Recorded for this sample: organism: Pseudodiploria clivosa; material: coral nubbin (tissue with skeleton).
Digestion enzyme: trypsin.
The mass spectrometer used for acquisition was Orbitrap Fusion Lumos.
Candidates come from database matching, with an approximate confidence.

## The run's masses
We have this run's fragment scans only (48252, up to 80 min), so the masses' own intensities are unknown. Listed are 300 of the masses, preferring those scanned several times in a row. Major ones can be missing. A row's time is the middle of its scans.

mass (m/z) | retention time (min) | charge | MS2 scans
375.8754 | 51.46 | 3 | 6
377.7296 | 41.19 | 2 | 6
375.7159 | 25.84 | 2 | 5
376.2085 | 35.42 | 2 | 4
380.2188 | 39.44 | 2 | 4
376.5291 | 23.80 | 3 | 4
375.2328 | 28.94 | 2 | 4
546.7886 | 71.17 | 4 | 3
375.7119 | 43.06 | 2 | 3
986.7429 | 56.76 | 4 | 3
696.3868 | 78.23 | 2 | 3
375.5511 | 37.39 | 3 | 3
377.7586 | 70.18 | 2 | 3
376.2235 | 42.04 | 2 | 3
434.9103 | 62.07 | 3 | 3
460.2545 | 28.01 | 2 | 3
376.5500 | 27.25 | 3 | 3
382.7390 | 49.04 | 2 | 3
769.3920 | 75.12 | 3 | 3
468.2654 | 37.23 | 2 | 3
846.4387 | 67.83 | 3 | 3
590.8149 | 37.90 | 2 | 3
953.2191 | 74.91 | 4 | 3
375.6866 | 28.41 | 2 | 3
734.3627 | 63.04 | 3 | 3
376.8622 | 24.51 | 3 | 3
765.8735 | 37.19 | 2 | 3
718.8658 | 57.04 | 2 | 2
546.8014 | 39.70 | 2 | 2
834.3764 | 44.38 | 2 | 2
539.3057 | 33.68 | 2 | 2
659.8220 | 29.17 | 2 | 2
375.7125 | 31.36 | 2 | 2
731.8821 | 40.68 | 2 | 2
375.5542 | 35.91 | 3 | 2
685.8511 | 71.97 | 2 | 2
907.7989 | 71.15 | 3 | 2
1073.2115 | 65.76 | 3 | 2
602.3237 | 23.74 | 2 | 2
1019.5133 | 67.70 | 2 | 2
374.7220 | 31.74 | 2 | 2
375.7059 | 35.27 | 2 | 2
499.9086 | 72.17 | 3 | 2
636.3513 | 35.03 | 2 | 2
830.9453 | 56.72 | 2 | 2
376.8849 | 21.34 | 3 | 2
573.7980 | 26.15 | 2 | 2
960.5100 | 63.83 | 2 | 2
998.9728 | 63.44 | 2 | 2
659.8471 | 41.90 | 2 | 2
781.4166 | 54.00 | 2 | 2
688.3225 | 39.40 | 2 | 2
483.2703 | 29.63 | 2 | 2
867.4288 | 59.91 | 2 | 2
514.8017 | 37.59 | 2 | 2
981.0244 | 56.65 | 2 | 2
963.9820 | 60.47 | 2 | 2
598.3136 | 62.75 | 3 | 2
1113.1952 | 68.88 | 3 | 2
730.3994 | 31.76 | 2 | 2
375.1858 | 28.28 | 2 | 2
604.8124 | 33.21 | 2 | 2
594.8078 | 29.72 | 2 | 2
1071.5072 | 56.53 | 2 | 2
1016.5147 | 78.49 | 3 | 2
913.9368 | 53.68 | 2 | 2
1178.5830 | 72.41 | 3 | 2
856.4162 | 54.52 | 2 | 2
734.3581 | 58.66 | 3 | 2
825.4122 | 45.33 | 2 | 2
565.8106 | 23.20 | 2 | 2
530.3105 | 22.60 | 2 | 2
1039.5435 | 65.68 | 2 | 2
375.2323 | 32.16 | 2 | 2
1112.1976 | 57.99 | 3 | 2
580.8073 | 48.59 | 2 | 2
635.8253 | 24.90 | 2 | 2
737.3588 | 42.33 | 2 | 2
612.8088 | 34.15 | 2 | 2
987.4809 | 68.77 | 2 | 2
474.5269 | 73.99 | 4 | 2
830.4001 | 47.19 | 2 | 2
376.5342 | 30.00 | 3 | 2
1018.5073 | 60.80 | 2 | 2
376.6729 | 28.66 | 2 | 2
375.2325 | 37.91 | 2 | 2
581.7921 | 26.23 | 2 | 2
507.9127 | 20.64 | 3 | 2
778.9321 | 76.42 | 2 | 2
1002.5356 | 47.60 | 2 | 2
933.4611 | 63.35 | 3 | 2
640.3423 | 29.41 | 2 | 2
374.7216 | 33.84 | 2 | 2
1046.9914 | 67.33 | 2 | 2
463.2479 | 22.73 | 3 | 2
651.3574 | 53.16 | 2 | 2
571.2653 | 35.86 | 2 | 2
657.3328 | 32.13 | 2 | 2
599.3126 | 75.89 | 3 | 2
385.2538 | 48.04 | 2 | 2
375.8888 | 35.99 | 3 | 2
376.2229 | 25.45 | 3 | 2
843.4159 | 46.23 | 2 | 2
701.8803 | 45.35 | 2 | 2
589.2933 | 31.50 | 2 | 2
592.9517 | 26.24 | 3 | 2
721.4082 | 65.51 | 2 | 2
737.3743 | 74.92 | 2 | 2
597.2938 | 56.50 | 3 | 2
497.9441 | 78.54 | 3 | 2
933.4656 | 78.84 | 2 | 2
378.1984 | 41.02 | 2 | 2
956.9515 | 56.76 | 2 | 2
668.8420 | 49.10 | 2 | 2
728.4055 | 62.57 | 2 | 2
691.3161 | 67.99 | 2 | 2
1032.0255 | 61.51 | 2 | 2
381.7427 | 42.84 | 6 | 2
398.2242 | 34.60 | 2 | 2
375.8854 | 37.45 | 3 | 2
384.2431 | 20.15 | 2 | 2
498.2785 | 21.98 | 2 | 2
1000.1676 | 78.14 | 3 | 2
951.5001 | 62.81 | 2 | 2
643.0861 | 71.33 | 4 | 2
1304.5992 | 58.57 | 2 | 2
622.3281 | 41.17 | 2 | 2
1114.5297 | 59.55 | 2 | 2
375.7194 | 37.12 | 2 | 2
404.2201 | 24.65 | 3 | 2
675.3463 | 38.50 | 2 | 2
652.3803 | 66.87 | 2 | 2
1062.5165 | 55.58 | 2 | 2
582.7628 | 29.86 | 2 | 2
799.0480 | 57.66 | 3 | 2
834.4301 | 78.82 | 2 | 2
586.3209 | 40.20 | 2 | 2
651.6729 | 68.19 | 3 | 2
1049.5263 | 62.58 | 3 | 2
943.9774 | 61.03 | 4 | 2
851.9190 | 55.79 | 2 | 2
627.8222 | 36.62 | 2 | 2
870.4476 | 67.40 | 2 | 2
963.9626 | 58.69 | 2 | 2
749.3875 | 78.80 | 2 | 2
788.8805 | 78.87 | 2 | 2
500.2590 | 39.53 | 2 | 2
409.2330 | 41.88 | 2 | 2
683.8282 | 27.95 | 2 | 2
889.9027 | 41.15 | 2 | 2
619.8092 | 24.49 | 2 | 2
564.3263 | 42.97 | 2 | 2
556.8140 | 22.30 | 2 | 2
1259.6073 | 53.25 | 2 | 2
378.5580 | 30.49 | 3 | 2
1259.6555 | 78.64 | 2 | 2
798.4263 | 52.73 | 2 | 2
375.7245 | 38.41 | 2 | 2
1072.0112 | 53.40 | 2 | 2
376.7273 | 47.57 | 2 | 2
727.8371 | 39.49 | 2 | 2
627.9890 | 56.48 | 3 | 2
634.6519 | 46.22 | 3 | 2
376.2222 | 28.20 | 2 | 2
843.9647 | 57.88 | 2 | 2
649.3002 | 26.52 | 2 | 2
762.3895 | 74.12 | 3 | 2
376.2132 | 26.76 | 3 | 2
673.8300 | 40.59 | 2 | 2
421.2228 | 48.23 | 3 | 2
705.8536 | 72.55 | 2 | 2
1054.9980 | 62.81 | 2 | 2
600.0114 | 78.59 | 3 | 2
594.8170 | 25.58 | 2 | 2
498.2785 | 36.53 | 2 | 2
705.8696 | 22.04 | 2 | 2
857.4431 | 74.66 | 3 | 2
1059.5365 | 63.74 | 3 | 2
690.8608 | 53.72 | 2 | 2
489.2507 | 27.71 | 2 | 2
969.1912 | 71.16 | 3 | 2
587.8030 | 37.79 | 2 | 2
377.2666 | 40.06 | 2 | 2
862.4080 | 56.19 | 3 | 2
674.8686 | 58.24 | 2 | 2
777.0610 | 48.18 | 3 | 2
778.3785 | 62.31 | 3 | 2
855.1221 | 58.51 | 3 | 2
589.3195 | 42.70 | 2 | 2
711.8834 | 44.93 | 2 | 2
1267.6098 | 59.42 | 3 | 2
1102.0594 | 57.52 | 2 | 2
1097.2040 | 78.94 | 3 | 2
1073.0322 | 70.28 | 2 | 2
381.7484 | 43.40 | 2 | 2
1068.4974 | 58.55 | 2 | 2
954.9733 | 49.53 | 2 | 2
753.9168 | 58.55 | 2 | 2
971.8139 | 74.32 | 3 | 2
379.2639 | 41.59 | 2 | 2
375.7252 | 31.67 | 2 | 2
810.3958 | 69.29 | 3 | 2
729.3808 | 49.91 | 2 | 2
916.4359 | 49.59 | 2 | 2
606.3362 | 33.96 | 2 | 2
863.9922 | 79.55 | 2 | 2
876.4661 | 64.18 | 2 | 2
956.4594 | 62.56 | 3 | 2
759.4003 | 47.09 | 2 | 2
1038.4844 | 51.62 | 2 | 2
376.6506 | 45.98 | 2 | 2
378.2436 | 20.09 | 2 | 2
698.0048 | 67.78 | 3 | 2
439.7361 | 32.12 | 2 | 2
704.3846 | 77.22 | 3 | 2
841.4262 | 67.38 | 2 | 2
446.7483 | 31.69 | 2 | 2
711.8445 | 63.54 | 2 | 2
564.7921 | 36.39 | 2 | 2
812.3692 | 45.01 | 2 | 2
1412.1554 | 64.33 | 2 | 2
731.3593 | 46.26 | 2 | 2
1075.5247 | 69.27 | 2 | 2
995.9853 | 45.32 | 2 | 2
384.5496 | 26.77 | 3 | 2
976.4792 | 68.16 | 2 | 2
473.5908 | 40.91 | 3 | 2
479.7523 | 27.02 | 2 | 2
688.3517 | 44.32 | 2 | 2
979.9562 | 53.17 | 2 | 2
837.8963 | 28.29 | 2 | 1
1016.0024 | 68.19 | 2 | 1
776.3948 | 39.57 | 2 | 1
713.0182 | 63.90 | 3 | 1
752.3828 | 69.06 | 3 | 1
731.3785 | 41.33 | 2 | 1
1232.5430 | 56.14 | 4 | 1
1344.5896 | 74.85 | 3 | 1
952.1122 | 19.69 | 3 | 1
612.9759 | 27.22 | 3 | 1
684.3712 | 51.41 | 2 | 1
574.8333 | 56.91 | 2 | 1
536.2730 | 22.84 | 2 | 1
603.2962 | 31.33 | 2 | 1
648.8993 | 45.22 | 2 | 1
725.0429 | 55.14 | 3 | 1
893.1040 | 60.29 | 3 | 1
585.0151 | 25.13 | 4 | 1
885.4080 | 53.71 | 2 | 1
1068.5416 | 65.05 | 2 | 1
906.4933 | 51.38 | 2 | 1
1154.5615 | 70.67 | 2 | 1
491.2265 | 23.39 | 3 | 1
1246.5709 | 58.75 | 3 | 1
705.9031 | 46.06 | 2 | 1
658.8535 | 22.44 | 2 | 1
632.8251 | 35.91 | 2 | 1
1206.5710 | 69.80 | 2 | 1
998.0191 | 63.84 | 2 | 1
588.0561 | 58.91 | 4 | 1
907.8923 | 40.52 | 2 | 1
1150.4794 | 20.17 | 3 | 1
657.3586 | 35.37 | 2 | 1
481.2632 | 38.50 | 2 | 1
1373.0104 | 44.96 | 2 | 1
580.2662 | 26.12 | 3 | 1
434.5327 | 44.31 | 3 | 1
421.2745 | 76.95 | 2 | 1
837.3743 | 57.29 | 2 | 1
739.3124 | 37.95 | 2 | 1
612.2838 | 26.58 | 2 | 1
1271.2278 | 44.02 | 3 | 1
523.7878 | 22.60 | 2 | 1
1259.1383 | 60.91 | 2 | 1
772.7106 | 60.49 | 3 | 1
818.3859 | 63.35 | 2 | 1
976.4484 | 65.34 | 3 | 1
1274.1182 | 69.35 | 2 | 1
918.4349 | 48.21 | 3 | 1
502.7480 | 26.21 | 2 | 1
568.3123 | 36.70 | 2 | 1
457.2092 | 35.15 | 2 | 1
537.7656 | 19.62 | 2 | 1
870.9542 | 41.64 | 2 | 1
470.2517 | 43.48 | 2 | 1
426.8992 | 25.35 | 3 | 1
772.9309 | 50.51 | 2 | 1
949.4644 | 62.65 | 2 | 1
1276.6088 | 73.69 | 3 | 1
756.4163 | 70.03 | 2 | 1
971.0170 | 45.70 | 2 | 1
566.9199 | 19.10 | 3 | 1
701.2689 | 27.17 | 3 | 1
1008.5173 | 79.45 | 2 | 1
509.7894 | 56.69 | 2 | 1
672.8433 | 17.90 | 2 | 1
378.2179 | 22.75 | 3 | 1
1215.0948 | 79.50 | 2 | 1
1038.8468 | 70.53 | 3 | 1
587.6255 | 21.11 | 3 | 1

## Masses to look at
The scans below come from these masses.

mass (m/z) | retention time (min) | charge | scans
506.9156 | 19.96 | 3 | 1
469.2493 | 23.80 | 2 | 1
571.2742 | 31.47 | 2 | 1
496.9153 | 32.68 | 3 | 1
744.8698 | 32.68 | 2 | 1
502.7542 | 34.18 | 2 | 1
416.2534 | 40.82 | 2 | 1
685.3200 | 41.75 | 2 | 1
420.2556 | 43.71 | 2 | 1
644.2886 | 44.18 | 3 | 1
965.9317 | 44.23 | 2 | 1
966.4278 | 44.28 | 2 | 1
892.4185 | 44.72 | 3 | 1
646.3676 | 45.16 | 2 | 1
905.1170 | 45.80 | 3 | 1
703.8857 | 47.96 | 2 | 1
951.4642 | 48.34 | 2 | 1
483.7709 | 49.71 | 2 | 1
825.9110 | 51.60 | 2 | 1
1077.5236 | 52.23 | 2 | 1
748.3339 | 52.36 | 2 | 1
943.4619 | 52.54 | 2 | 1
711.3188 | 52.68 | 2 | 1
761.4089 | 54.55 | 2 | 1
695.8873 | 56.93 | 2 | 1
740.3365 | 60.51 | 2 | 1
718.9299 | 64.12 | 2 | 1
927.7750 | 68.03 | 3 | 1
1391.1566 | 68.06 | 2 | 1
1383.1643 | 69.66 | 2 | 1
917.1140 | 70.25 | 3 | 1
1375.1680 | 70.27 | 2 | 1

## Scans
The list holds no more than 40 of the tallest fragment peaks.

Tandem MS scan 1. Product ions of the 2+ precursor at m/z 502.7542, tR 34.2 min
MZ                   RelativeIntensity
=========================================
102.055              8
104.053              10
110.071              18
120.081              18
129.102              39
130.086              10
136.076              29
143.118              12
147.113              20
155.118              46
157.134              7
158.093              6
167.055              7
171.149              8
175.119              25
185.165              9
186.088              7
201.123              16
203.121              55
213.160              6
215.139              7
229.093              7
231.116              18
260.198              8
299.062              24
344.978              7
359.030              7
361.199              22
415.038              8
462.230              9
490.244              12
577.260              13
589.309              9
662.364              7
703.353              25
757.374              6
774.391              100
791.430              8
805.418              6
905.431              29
Assignment: VMANVQ(deam)WR
Posterior probability: 0.99
Explained peaks: 175.119 is y1, 361.199 is y2, 490.244 is y3, 589.309 is y4, 703.353 is y5, 774.391 is y6, 905.431 is y7, 231.116 is b2, 158.093 is y1-NH3, 203.121 is a2, 186.088 is int. AN, 104.053 is Imm-M

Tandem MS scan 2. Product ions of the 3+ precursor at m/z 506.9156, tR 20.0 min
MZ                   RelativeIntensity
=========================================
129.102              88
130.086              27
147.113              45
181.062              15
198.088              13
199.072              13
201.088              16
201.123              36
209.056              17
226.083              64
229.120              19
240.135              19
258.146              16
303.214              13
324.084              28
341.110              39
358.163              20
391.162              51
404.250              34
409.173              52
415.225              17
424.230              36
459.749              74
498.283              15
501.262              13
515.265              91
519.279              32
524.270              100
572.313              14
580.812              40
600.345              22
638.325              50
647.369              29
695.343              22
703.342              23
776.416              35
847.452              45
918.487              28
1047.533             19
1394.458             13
Assignment: ENDLEAAQ(deam)KDKEK
Posterior probability: 0.99
Explained peaks: 147.113 is y1, 404.250 is y3, 519.279 is y4, 647.369 is y5, 776.416 is y6, 847.452 is y7, 424.230 is y7²⁺, 918.487 is y8, 459.749 is y8²⁺, 1047.533 is y9, 524.270 is y9²⁺, 580.812 is y10²⁺, 638.325 is y11²⁺, 695.343 is y12²⁺, 129.102 is y1-H2O, 130.086 is y1-NH3, 258.146 is y2-H2O, 501.262 is y4-H2O, 415.225 is y7-H2O²⁺, 515.265 is y9-H2O²⁺, 226.083 is b2-H2O, 341.110 is b3-H2O, 201.088 is int. EA, 201.123 is int. DL-CO, 229.120 is int. DL, 358.163 is int. DLE

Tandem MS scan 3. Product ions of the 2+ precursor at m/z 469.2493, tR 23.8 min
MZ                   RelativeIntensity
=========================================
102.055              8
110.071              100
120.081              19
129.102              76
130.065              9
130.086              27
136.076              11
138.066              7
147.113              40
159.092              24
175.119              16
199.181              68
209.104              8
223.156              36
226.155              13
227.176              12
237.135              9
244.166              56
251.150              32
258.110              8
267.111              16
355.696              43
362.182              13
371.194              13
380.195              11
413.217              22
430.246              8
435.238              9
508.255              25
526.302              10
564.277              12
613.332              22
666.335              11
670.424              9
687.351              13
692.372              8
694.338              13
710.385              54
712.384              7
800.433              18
Assignment: HLEQWPK
Posterior probability: 0.99
Explained peaks: 147.113 is y1, 244.166 is y2, 430.246 is y3, 687.351 is y5, 800.433 is y6, 251.150 is b2, 380.195 is b3, 508.255 is b4, 694.338 is b5, 129.102 is y1-H2O, 130.086 is y1-NH3, 226.155 is y2-H2O, 413.217 is y3-NH3, 362.182 is b3-H2O, 223.156 is a2, 666.335 is a5, 258.110 is int. EQ, 371.194 is int. LEQ, 102.055 is Imm-E, 110.071 is Imm-H, 159.092 is Imm-W

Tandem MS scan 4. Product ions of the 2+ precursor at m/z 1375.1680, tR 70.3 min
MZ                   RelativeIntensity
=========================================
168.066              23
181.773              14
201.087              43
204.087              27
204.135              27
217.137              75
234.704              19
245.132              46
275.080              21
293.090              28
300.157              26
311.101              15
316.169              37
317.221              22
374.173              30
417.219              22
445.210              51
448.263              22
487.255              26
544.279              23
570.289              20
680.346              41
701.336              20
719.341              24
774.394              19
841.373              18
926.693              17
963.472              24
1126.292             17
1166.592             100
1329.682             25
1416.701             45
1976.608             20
Assignment: MIAEVDTTNSGTISYPEFLTMMLGK
Posterior probability: 0.90
Explained peaks: 204.135 is y2, 317.221 is y3, 448.263 is y4, 680.346 is y6, 1166.592 is y10, 1329.682 is y11, 1416.701 is y12, 245.132 is b2, 316.169 is b3, 445.210 is b4, 544.279 is b5, 217.137 is a2, 417.219 is a4, 201.087 is int. AE, 300.157 is int. AEV, 374.173 is int. PEF, 487.255 is int. PEFL, 719.341 is int. PEFLTM

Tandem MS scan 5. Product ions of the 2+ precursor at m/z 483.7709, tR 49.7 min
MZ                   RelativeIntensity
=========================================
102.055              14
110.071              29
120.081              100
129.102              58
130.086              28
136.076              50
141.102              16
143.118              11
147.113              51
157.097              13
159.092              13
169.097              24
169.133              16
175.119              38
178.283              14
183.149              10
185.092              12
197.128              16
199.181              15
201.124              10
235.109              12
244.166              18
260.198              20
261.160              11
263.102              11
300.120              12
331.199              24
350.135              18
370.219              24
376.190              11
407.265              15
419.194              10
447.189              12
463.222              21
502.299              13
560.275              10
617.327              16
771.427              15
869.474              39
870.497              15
Assignment: PSDFLFLK
Posterior probability: 0.99
Explained peaks: 147.113 is y1, 260.198 is y2, 407.265 is y3, 869.474 is y7, 185.092 is b2, 300.120 is b3, 447.189 is b4, 560.275 is b5, 129.102 is y1-H2O, 130.086 is y1-NH3, 157.097 is a2, 419.194 is a4, 350.135 is int. SDF, 376.190 is int. DFL, 463.222 is int. SDFL, 120.081 is Imm-F

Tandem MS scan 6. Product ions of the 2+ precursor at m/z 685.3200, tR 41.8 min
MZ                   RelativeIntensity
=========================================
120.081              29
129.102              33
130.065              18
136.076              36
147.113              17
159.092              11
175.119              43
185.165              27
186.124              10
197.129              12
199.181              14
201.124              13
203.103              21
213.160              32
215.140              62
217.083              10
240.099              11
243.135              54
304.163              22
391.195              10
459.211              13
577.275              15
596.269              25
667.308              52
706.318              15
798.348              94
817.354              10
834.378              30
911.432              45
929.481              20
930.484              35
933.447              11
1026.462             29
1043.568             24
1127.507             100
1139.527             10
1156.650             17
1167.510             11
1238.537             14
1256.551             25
Assignment: IETDIMAYEER
Posterior probability: 0.99
Explained peaks: 175.119 is y1, 304.163 is y2, 596.269 is y4, 667.308 is y5, 798.348 is y6, 911.432 is y7, 1026.462 is y8, 1127.507 is y9, 1256.551 is y10, 243.135 is b2, 459.211 is b4, 1238.537 is y10-H2O, 215.140 is a2, 217.083 is int. TD, 136.076 is Imm-Y

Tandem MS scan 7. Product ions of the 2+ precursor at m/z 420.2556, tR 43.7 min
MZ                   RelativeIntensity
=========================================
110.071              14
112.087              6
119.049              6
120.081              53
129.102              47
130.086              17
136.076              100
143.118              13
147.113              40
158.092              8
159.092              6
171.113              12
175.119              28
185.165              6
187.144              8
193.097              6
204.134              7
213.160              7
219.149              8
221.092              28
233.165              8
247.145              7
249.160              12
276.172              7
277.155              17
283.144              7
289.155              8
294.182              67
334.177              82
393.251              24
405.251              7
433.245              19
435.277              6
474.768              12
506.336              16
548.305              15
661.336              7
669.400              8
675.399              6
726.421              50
Assignment: IGYLVFK
Posterior probability: 0.99
Explained peaks: 147.113 is y1, 294.182 is y2, 393.251 is y3, 506.336 is y4, 669.400 is y5, 726.421 is y6, 171.113 is b2, 334.177 is b3, 129.102 is y1-H2O, 130.086 is y1-NH3, 276.172 is y2-H2O, 277.155 is y2-NH3, 143.118 is a2, 185.165 is int. LV-CO, 193.097 is int. GY-CO, 213.160 is int. LV, 219.149 is int. VF-CO, 221.092 is int. GY, 247.145 is int. VF, 433.245 is int. GYLV, 120.081 is Imm-F, 136.076 is Imm-Y

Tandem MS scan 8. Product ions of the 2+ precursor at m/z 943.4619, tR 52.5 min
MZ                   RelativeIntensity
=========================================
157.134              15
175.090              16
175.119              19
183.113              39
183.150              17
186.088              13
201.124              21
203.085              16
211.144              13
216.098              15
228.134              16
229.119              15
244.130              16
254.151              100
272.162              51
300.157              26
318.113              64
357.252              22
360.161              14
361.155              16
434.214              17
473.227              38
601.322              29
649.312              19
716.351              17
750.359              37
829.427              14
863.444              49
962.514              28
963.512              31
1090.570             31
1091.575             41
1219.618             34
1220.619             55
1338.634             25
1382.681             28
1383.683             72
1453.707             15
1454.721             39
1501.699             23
Assignment: LSAIYGGTYMLDKPIDE
Posterior probability: 0.90
Explained peaks: 473.227 is y4, 601.322 is y5, 716.351 is y6, 829.427 is y7, 1338.634 is y12, 1501.699 is y13, 201.124 is b2, 272.162 is b3, 183.113 is b2-H2O, 254.151 is b3-H2O, 216.098 is int. GGT, 360.161 is int. MLD

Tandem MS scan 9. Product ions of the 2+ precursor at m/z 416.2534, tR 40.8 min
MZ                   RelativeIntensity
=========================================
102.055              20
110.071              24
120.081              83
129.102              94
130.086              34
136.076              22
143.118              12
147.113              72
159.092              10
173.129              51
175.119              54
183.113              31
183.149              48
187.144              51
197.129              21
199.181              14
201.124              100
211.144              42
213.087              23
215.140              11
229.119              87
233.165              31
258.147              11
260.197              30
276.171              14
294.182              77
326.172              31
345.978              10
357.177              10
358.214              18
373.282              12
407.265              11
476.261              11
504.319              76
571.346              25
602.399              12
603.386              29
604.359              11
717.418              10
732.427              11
Assignment: VEVPIFK
Posterior probability: 0.99
Explained peaks: 147.113 is y1, 294.182 is y2, 407.265 is y3, 504.319 is y4, 603.386 is y5, 732.427 is y6, 229.119 is b2, 129.102 is y1-H2O, 130.086 is y1-NH3, 276.171 is y2-H2O, 201.124 is a2, 183.149 is int. PI-CO, 197.129 is int. VP, 211.144 is int. PI, 326.172 is int. EVP, 358.214 is int. PIF, 102.055 is Imm-E, 120.081 is Imm-F

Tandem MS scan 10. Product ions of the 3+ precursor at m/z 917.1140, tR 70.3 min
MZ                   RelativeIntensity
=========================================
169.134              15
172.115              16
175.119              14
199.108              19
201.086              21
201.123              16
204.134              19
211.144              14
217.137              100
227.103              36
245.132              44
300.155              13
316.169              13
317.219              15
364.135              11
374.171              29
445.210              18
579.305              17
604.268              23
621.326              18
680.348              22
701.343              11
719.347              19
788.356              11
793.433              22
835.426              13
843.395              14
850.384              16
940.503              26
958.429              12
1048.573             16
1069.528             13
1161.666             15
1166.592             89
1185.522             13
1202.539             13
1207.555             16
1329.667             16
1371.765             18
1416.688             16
Same neutral mass as scan 4, in a different charge state and at about the same time. Recurring here: that scan's b3, b4, y2, y3, y6, y10, y11 and y12.
Assignment: MIAEVDTTNSGTISYPEFLTMMLGK
Posterior probability: 0.99
Explained peaks: 204.134 is y2, 317.219 is y3, 579.305 is y5, 680.348 is y6, 793.433 is y7, 940.503 is y8, 1069.528 is y9, 1166.592 is y10, 1329.667 is y11, 1416.688 is y12, 245.132 is b2, 316.169 is b3, 445.210 is b4, 835.426 is y15-H2O²⁺, 843.395 is b8-H2O, 958.429 is b9-NH3, 1202.539 is b12-H2O, 217.137 is a2, 199.108 is int. PE-CO, 201.086 is int. AE, 201.123 is int. IS, 227.103 is int. PE, 300.155 is int. AEV, 364.135 is int. TMM, 374.171 is int. PEF, 719.347 is int. PEFLTM

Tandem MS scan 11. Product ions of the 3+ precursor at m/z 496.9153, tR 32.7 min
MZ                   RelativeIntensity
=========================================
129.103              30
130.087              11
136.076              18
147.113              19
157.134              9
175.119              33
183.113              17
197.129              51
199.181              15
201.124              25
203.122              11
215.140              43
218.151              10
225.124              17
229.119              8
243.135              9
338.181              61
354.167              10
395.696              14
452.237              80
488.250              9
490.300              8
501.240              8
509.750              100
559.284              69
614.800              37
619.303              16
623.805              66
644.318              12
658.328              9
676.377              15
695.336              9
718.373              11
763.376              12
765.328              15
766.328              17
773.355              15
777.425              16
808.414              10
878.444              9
Assignment: ELEVDLDNETRR
Posterior probability: 0.99
Explained peaks: 175.119 is y1, 338.181 is y5²⁺, 395.696 is y6²⁺, 452.237 is y7²⁺, 509.750 is y8²⁺, 559.284 is y9²⁺, 623.805 is y10²⁺, 243.135 is b2, 658.328 is y5-NH3, 773.355 is y6-NH3, 501.240 is y8-NH3²⁺, 614.800 is y10-H2O²⁺, 225.124 is b2-H2O, 354.167 is b3-H2O, 215.140 is a2, 201.124 is int. EV-CO, 229.119 is int. EV

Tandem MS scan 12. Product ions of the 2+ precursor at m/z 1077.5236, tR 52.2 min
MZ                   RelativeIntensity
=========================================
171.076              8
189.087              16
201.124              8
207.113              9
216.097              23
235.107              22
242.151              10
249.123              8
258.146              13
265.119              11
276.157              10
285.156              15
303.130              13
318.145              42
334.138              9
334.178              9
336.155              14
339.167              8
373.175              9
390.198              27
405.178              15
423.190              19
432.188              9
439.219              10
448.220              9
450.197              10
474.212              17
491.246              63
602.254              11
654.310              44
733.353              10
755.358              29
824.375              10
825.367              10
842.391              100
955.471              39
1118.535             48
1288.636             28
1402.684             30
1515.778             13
Assignment: STFSSQLNGLYISTYTNEK selected as M+1
Posterior probability: 0.98
Explained peaks: 276.157 is y2, 390.198 is y3, 491.246 is y4, 654.310 is y5, 755.358 is y6, 842.391 is y7, 955.471 is y8, 1118.535 is y9, 1288.636 is y11, 1402.684 is y12, 1515.778 is y13, 189.087 is b2, 336.155 is b3, 423.190 is b4, 258.146 is y2-H2O, 373.175 is y3-NH3, 824.375 is y7-H2O, 825.367 is y7-NH3, 171.076 is b2-H2O, 318.145 is b3-H2O, 405.178 is b4-H2O, 733.353 is b7-H2O, 201.124 is int. IS, 207.113 is int. FS-CO, 216.097 is int. SQ, 235.107 is int. FS, 242.151 is int. QL, 249.123 is int. TF, 265.119 is int. TY, 285.156 is int. LNG, 303.130 is int. SSQ, 334.178 is int. GLY, 448.220 is int. NGLY, 450.197 is int. FSSQ

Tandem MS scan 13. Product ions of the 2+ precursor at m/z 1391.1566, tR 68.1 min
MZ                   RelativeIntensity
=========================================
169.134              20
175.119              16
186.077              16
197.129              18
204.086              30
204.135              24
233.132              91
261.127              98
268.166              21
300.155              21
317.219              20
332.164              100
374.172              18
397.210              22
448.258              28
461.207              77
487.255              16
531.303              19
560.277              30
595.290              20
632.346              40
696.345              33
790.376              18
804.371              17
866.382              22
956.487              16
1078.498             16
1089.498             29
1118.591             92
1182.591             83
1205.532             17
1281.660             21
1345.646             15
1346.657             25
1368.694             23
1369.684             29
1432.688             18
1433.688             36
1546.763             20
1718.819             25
Relative to scan 4, the neutral mass is about 31.98 Da heavier. Recurring here: scan 4's y2, y3 and y4.
Assignment: M(ox)IAEVDTTNSGTISYPEFLTM(ox)MLGK
Posterior probability: 0.95
Explained peaks: 204.135 is y2, 317.219 is y3, 448.258 is y4, 595.290 is y5, 696.345 is y6, 956.487 is y8, 1182.591 is y10, 1345.646 is y11, 1432.688 is y12, 261.127 is b2, 332.164 is b3, 461.207 is b4, 560.277 is b5, 632.346 is y6-CH4SO, 1118.591 is y10-CH4SO, 1281.660 is y11-CH4SO, 1368.694 is y12-CH4SO, 197.129 is b2-CH4SO, 268.166 is b3-CH4SO, 397.210 is b4-CH4SO, 233.132 is a2, 300.155 is int. AEV, 374.172 is int. PEF, 487.255 is int. PEFL, 1346.657 is y11+i

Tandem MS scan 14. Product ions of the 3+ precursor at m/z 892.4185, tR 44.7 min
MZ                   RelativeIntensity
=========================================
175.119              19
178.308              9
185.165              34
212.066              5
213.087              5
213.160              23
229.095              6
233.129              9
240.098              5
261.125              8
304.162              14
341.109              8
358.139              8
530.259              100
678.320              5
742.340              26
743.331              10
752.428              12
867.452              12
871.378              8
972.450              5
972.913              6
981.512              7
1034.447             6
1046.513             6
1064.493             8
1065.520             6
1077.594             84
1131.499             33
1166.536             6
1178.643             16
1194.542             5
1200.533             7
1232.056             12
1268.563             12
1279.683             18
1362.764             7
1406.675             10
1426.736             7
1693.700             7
Assignment: VIMSQATHLYFDHPYEPDPEER selected as M+1
Posterior probability: 0.99
Explained peaks: 175.119 is y1, 304.162 is y2, 530.259 is y4, 742.340 is y6, 871.378 is y7, 1034.447 is y8, 1131.499 is y9, 1268.563 is y10, 1693.700 is y13, 213.160 is b2, 981.512 is b9, 1406.675 is b12, 1064.493 is b18-NH3²⁺, 185.165 is a2, 213.087 is int. PD, 233.129 is int. PY-CO, 261.125 is int. PY

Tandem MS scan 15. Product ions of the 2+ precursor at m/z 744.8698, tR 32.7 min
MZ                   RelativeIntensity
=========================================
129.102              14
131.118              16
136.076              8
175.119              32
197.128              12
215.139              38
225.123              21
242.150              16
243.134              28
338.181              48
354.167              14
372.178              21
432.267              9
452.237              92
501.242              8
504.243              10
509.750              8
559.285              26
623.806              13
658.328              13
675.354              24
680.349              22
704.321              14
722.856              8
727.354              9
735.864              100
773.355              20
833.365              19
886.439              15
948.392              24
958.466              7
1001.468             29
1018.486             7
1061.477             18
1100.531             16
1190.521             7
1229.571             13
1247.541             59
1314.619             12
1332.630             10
Same neutral mass as scan 11, in a different charge state and at about the same time. Recurring here: that scan's b2, y1, y7²⁺, y8²⁺, y9²⁺ and y10²⁺.
Assignment: ELEVDLDNETRR
Posterior probability: 0.99
Explained peaks: 175.119 is y1, 432.267 is y3, 675.354 is y5, 452.237 is y7²⁺, 1018.486 is y8, 509.750 is y8²⁺, 559.285 is y9²⁺, 623.806 is y10²⁺, 680.349 is y11²⁺, 243.134 is b2, 372.178 is b3, 1314.619 is b11, 658.328 is y5-NH3, 773.355 is y6-NH3, 886.439 is y7-NH3, 1001.468 is y8-NH3, 501.242 is y8-NH3²⁺, 1100.531 is y9-NH3, 1229.571 is y10-NH3, 225.123 is b2-H2O, 354.167 is b3-H2O, 215.139 is a2, 735.864 is precursor-H2O²⁺

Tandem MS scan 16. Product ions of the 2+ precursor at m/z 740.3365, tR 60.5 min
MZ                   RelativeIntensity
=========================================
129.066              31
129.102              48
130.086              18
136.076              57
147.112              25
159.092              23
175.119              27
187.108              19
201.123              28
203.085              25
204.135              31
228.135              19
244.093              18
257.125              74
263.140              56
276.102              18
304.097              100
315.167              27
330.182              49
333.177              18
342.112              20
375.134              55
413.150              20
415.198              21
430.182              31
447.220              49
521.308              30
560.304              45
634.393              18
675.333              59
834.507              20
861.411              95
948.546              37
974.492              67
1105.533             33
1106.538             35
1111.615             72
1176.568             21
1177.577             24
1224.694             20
Assignment: DGMAMLWDLNEGK
Posterior probability: 0.99
Explained peaks: 147.112 is y1, 204.135 is y2, 333.177 is y3, 447.220 is y4, 560.304 is y5, 675.333 is y6, 861.411 is y7, 974.492 is y8, 1105.533 is y9, 1176.568 is y10, 304.097 is b3, 375.134 is b4, 129.102 is y1-H2O, 130.086 is y1-NH3, 187.108 is y2-NH3, 315.167 is y3-H2O, 276.102 is a3, 203.085 is int. MA, 228.135 is int. LN, 244.093 is int. NE, 415.198 is int. LWD, 159.092 is Imm-W, 1106.538 is y9+i, 1177.577 is y10+i

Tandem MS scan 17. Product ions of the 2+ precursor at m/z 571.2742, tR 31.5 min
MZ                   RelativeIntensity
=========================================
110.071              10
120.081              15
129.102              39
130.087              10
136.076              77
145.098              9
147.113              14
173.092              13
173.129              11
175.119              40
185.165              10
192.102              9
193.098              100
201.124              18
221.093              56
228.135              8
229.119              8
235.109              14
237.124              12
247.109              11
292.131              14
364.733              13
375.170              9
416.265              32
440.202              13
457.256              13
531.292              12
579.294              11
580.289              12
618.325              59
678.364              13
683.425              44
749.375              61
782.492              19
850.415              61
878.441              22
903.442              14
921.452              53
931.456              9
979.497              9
Assignment: GYATMSDLQR
Posterior probability: 0.90
Explained peaks: 175.119 is y1, 416.265 is y3, 531.292 is y4, 618.325 is y5, 850.415 is y7, 921.452 is y8, 221.093 is b2, 292.131 is b3, 903.442 is y8-H2O, 375.170 is b4-H2O, 193.098 is a2, 145.098 is int. AT-CO, 173.092 is int. AT, 201.124 is int. DL-CO, 229.119 is int. DL, 235.109 is int. YA, 136.076 is Imm-Y

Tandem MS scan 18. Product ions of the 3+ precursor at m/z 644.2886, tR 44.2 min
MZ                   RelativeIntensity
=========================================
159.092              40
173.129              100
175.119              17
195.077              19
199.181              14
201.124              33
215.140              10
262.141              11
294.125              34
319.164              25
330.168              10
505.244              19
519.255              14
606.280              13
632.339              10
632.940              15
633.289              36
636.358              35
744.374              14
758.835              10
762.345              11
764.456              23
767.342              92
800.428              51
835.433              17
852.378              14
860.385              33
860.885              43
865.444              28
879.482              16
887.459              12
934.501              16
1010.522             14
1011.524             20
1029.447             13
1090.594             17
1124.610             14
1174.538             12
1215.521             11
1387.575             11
Assignment: NPWGNEREWEGAWGDK
Posterior probability: 0.90
Explained peaks: 262.141 is y2, 319.164 is y3, 505.244 is y4, 762.345 is y7, 767.342 is y13²⁺, 860.385 is y14²⁺, 606.280 is y15³⁺, 758.835 is y13-NH3²⁺, 195.077 is b2-NH3, 159.092 is Imm-W, 860.885 is y14²⁺+i

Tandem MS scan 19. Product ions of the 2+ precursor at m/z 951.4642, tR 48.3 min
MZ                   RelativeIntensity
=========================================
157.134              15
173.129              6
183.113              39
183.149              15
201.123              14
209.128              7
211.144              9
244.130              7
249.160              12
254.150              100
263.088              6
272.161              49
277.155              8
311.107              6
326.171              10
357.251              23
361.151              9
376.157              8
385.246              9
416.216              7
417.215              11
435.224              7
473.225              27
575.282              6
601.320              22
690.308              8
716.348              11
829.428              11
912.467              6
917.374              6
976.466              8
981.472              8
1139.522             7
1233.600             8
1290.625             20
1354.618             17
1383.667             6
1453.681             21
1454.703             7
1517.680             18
Against scan 8, this peptide measures about 16.00 Da heavier. The peaks in common include that scan's b2, b3, y4, y5, y6 and y7. Shifted by that mass: scan 8's y12 to 1354.618, y13 to 1517.680.
Assignment: LSAIYGGTYM(ox)LDKPIDE
Posterior probability: 0.99
Explained peaks: 263.088 is y2, 473.225 is y4, 601.320 is y5, 716.348 is y6, 829.428 is y7, 976.466 is y8, 1139.522 is y9, 1354.618 is y12, 1517.680 is y13, 201.123 is b2, 272.161 is b3, 385.246 is b4, 912.467 is y8-CH4SO, 1233.600 is y11-CH4SO, 1290.625 is y12-CH4SO, 1453.681 is y13-CH4SO, 183.113 is b2-H2O, 254.150 is b3-H2O, 173.129 is a2, 357.251 is a4, 183.149 is int. PI-CO, 211.144 is int. PI, 244.130 is int. DK, 249.160 is int. IY-CO, 277.155 is int. IY, 311.107 is int. YM(ox), 326.171 is int. PID, 376.157 is int. M(ox)LD, 435.224 is int. SAIY

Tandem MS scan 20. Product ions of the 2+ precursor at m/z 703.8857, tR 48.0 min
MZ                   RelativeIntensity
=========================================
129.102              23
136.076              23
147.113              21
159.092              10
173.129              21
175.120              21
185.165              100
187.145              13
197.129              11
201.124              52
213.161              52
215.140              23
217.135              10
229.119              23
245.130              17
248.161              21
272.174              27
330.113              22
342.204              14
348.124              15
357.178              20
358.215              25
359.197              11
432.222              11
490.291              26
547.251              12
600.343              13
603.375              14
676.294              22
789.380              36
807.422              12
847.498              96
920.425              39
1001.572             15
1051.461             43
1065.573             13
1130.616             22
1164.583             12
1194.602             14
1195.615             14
Assignment: no confident match

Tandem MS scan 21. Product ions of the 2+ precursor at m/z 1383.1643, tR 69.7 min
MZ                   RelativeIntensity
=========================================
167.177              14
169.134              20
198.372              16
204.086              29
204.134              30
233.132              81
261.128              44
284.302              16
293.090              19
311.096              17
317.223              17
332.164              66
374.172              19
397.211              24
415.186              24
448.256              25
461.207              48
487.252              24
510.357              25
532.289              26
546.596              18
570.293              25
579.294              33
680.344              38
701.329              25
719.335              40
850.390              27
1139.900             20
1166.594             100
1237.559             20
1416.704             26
Relative to scan 13, this peptide measures about 15.98 Da lighter. The peaks in common include that scan's b2, b3, b4, y2, y3 and y4. Shifted by that mass: scan 13's y5 to 579.294, y6 to 680.344, y10 to 1166.594, y12 to 1416.704.
Assignment: M(ox)IAEVDTTNSGTISYPEFLTMMLGK
Posterior probability: 0.90
Explained peaks: 204.134 is y2, 317.223 is y3, 448.256 is y4, 579.294 is y5, 680.344 is y6, 1166.594 is y10, 1416.704 is y12, 261.128 is b2, 332.164 is b3, 461.207 is b4, 397.211 is b4-CH4SO, 233.132 is a2, 374.172 is int. PEF, 487.252 is int. PEFL

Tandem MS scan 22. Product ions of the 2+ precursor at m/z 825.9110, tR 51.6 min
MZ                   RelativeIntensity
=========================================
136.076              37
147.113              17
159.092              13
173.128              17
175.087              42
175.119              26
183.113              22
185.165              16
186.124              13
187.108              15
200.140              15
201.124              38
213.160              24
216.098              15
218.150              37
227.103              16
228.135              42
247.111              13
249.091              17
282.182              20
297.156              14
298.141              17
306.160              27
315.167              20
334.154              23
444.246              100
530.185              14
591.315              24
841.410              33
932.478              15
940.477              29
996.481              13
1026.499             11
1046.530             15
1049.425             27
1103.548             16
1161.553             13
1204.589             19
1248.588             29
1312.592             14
Assignment: LSVM(ox)TYVSYFPEAK
Posterior probability: 0.99
Explained peaks: 147.113 is y1, 218.150 is y2, 444.246 is y4, 591.315 is y5, 841.410 is y7, 940.477 is y8, 1103.548 is y9, 1204.589 is y10, 201.124 is b2, 200.140 is y2-H2O, 183.113 is b2-H2O, 282.182 is b3-H2O, 173.128 is a2, 187.108 is int. SV, 227.103 is int. PE, 247.111 is int. VM(ox), 249.091 is int. M(ox)T, 298.141 is int. PEA, 136.076 is Imm-Y

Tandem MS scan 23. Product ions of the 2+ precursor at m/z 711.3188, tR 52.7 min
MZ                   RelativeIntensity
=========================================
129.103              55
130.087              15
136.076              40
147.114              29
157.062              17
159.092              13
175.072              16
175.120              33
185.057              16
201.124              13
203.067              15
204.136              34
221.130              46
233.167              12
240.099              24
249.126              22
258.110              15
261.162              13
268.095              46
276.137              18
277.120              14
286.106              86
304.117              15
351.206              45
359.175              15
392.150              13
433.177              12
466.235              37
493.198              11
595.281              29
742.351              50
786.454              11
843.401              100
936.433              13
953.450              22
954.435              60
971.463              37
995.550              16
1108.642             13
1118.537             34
Assignment: no confident match

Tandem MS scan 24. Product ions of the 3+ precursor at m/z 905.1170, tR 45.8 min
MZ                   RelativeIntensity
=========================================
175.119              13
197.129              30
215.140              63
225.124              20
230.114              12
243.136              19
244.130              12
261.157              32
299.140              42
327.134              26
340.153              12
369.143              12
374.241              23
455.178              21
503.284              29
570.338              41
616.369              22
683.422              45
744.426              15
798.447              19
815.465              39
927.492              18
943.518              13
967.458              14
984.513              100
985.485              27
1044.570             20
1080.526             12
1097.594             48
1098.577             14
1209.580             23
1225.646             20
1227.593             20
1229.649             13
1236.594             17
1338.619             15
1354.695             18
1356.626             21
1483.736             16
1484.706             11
Assignment: unassigned

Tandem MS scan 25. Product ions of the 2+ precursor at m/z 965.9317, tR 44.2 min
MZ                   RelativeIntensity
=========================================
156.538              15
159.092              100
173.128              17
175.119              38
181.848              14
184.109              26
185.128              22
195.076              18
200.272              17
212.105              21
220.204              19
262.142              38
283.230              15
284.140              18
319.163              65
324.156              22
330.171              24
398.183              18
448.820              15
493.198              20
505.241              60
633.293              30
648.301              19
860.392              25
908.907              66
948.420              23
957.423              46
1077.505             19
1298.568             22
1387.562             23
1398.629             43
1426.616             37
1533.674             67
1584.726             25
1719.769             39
The same neutral mass as scan 18, in a different charge state and at about the same time. The peaks in common include that scan's y2, y3, y4 and y14²⁺.
Assignment: NPWGNEREWEGAWGDK
Posterior probability: 0.99
Explained peaks: 262.142 is y2, 319.163 is y3, 505.241 is y4, 633.293 is y6, 948.420 is y8, 1533.674 is y13, 1719.769 is y14, 860.392 is y14²⁺, 908.907 is y15²⁺, 212.105 is b2, 398.183 is b3, 1298.568 is b10, 1426.616 is b12, 195.076 is b2-NH3, 184.109 is a2, 1398.629 is a12, 957.423 is precursor-NH3²⁺, 284.140 is int. PW, 159.092 is Imm-W

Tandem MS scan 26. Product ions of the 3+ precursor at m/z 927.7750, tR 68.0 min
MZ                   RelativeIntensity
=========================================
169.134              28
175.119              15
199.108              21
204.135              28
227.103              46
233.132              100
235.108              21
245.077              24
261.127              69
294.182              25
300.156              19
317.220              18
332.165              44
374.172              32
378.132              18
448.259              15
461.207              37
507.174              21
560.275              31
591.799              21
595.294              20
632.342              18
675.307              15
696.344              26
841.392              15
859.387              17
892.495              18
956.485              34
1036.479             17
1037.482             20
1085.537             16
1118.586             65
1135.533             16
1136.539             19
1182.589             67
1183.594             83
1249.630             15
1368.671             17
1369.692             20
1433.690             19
Same neutral mass as scan 13, at another charge and at about the same time. Recurring here: scan 13's b4, b5, y2, y3, y4, y5, y6 and y10.
Assignment: M(ox)IAEVDTTNSGTISYPEFLTM(ox)MLGK
Posterior probability: 0.95
Explained peaks: 204.135 is y2, 317.220 is y3, 448.259 is y4, 595.294 is y5, 696.344 is y6, 1085.537 is y9, 1182.589 is y10, 591.799 is y10²⁺, 261.127 is b2, 332.165 is b3, 461.207 is b4, 560.275 is b5, 675.307 is b6, 632.342 is y6-CH4SO, 892.495 is y8-CH4SO, 1118.586 is y10-CH4SO, 859.387 is b8-H2O, 233.132 is a2, 199.108 is int. PE-CO, 227.103 is int. PE, 300.156 is int. AEV, 374.172 is int. PEF, 1183.594 is y10+i

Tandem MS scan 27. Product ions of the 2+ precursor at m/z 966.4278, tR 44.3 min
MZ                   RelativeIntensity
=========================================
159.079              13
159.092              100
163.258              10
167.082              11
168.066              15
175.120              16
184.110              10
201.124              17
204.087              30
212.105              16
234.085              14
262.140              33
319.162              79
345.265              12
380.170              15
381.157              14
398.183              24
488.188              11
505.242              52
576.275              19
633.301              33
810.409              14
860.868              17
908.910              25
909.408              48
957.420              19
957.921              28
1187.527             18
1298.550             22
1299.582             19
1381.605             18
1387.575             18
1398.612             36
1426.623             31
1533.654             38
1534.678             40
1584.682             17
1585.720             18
Assignment: NPWGNEREWEGAWGDK selected as M+1
Posterior probability: 0.99
Explained peaks: 262.140 is y2, 319.162 is y3, 505.242 is y4, 576.275 is y5, 633.301 is y6, 908.910 is y15²⁺, 212.105 is b2, 398.183 is b3, 1298.550 is b10, 1426.623 is b12, 380.170 is b3-H2O, 381.157 is b3-NH3, 184.110 is a2, 957.420 is precursor-NH3²⁺, 159.092 is Imm-W, 909.408 is y15²⁺+i, 957.921 is precursor-NH3²⁺+i

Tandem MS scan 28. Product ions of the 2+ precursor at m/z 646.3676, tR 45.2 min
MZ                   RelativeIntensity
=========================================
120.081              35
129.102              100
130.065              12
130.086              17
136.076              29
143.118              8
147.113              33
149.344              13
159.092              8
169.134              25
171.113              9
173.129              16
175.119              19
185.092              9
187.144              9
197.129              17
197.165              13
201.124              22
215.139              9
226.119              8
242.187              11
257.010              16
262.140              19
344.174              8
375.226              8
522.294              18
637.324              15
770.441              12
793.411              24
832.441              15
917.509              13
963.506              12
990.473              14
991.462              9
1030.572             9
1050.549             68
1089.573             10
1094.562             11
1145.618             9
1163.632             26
Assignment: KLSGIGVDFLDK
Posterior probability: 0.99
Explained peaks: 147.113 is y1, 262.140 is y2, 375.226 is y3, 522.294 is y4, 637.324 is y5, 793.411 is y7, 1050.549 is y10, 1163.632 is y11, 242.187 is b2, 770.441 is b8, 917.509 is b9, 1145.618 is b11, 129.102 is y1-H2O, 130.086 is y1-NH3, 143.118 is int. GI-CO, 171.113 is int. GI, 173.129 is int. LS-CO, 201.124 is int. LS, 120.081 is Imm-F

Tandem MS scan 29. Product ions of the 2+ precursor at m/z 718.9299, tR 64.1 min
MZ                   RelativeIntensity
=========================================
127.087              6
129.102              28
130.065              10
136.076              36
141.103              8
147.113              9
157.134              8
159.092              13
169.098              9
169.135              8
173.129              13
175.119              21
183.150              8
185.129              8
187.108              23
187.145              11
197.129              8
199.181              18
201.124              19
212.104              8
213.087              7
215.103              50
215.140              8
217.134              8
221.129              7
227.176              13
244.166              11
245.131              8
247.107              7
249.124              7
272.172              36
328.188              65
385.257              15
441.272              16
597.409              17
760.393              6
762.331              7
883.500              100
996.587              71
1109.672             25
Assignment: DVLLLGNDLVIPR
Posterior probability: 0.99
Explained peaks: 175.119 is y1, 272.172 is y2, 385.257 is y3, 597.409 is y5, 883.500 is y8, 996.587 is y9, 1109.672 is y10, 215.103 is b2, 328.188 is b3, 441.272 is b4, 187.108 is a2, 199.181 is int. LL-CO, 227.176 is int. LL

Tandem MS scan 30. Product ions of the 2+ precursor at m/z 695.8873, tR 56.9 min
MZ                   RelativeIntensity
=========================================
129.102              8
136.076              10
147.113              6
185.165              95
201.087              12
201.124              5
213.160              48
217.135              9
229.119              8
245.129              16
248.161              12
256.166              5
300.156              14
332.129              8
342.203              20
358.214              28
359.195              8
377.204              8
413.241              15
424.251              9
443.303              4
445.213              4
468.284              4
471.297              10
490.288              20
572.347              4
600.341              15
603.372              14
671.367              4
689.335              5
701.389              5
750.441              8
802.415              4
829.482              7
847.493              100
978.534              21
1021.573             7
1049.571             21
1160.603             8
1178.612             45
Assignment: unidentified

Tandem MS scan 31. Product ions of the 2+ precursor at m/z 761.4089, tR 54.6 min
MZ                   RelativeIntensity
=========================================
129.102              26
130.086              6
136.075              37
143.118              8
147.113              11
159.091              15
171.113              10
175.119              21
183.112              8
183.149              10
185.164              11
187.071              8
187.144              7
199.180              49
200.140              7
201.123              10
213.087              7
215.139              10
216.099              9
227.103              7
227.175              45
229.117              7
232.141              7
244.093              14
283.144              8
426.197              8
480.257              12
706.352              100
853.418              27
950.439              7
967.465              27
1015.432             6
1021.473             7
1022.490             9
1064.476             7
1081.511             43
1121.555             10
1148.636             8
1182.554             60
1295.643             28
Assignment: LLLTNNFPEFTGR
Posterior probability: 0.99
Explained peaks: 175.119 is y1, 232.141 is y2, 480.257 is y4, 706.352 is y6, 853.418 is y7, 967.465 is y8, 1081.511 is y9, 1182.554 is y10, 1295.643 is y11, 227.175 is b2, 950.439 is y8-NH3, 1064.476 is y9-NH3, 199.180 is a2, 187.144 is int. LT-CO, 215.139 is int. LT, 216.099 is int. TN, 227.103 is int. PE

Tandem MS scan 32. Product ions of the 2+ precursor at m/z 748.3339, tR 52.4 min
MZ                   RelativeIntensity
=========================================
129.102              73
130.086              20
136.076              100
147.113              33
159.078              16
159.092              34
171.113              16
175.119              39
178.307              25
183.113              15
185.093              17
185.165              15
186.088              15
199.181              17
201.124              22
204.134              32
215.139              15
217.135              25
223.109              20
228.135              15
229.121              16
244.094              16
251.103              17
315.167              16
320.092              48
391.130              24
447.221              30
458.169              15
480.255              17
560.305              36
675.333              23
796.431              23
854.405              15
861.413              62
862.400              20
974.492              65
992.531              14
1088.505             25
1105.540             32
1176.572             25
Compared with scan 16, the neutral mass is about 15.99 Da heavier. Recurring here: that scan's y2, y4, y5, y6, y7, y8, y9 and y10. Shifted by that mass: scan 16's b3 to 320.092, b4 to 391.130.
Assignment: DGM(ox)AMLWDLNEGK
Posterior probability: 0.99
Explained peaks: 147.113 is y1, 204.134 is y2, 447.221 is y4, 560.305 is y5, 675.333 is y6, 861.413 is y7, 974.492 is y8, 1105.540 is y9, 1176.572 is y10, 320.092 is b3, 391.130 is b4, 129.102 is y1-H2O, 130.086 is y1-NH3, 315.167 is y3-H2O, 1088.505 is y9-NH3, 458.169 is b5-CH4SO, 201.124 is int. DL-CO, 228.135 is int. LN, 229.121 is int. DL, 244.094 is int. NE, 159.092 is Imm-W

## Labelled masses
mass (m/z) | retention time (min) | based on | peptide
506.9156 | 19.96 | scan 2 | ENDLEAAQ(deam)KDKEK
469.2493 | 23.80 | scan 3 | HLEQWPK
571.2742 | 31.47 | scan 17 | GYATMSDLQR
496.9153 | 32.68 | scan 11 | ELEVDLDNETRR
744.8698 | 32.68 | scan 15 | ELEVDLDNETRR
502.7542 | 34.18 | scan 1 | VMANVQ(deam)WR
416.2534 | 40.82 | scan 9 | VEVPIFK
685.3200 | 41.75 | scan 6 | IETDIMAYEER
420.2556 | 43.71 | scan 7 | IGYLVFK
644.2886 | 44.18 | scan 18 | NPWGNEREWEGAWGDK
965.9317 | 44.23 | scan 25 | NPWGNEREWEGAWGDK
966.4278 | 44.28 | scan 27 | NPWGNEREWEGAWGDK selected as M+1
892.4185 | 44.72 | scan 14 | VIMSQATHLYFDHPYEPDPEER selected as M+1
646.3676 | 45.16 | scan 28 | KLSGIGVDFLDK
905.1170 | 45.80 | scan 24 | no label
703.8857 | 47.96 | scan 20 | no label
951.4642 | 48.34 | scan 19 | LSAIYGGTYM(ox)LDKPIDE
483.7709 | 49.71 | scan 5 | PSDFLFLK
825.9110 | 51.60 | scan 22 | LSVM(ox)TYVSYFPEAK
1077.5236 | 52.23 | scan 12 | STFSSQLNGLYISTYTNEK selected as M+1
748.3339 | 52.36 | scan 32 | DGM(ox)AMLWDLNEGK
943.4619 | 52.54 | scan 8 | LSAIYGGTYMLDKPIDE
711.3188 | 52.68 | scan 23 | no label
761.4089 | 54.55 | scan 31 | LLLTNNFPEFTGR
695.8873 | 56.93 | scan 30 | no label
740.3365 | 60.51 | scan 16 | DGMAMLWDLNEGK
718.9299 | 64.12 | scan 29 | DVLLLGNDLVIPR
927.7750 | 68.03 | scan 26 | M(ox)IAEVDTTNSGTISYPEFLTM(ox)MLGK
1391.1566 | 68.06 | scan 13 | M(ox)IAEVDTTNSGTISYPEFLTM(ox)MLGK
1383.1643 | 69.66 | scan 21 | M(ox)IAEVDTTNSGTISYPEFLTMMLGK
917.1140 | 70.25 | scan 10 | MIAEVDTTNSGTISYPEFLTMMLGK
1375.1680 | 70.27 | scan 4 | MIAEVDTTNSGTISYPEFLTMMLGK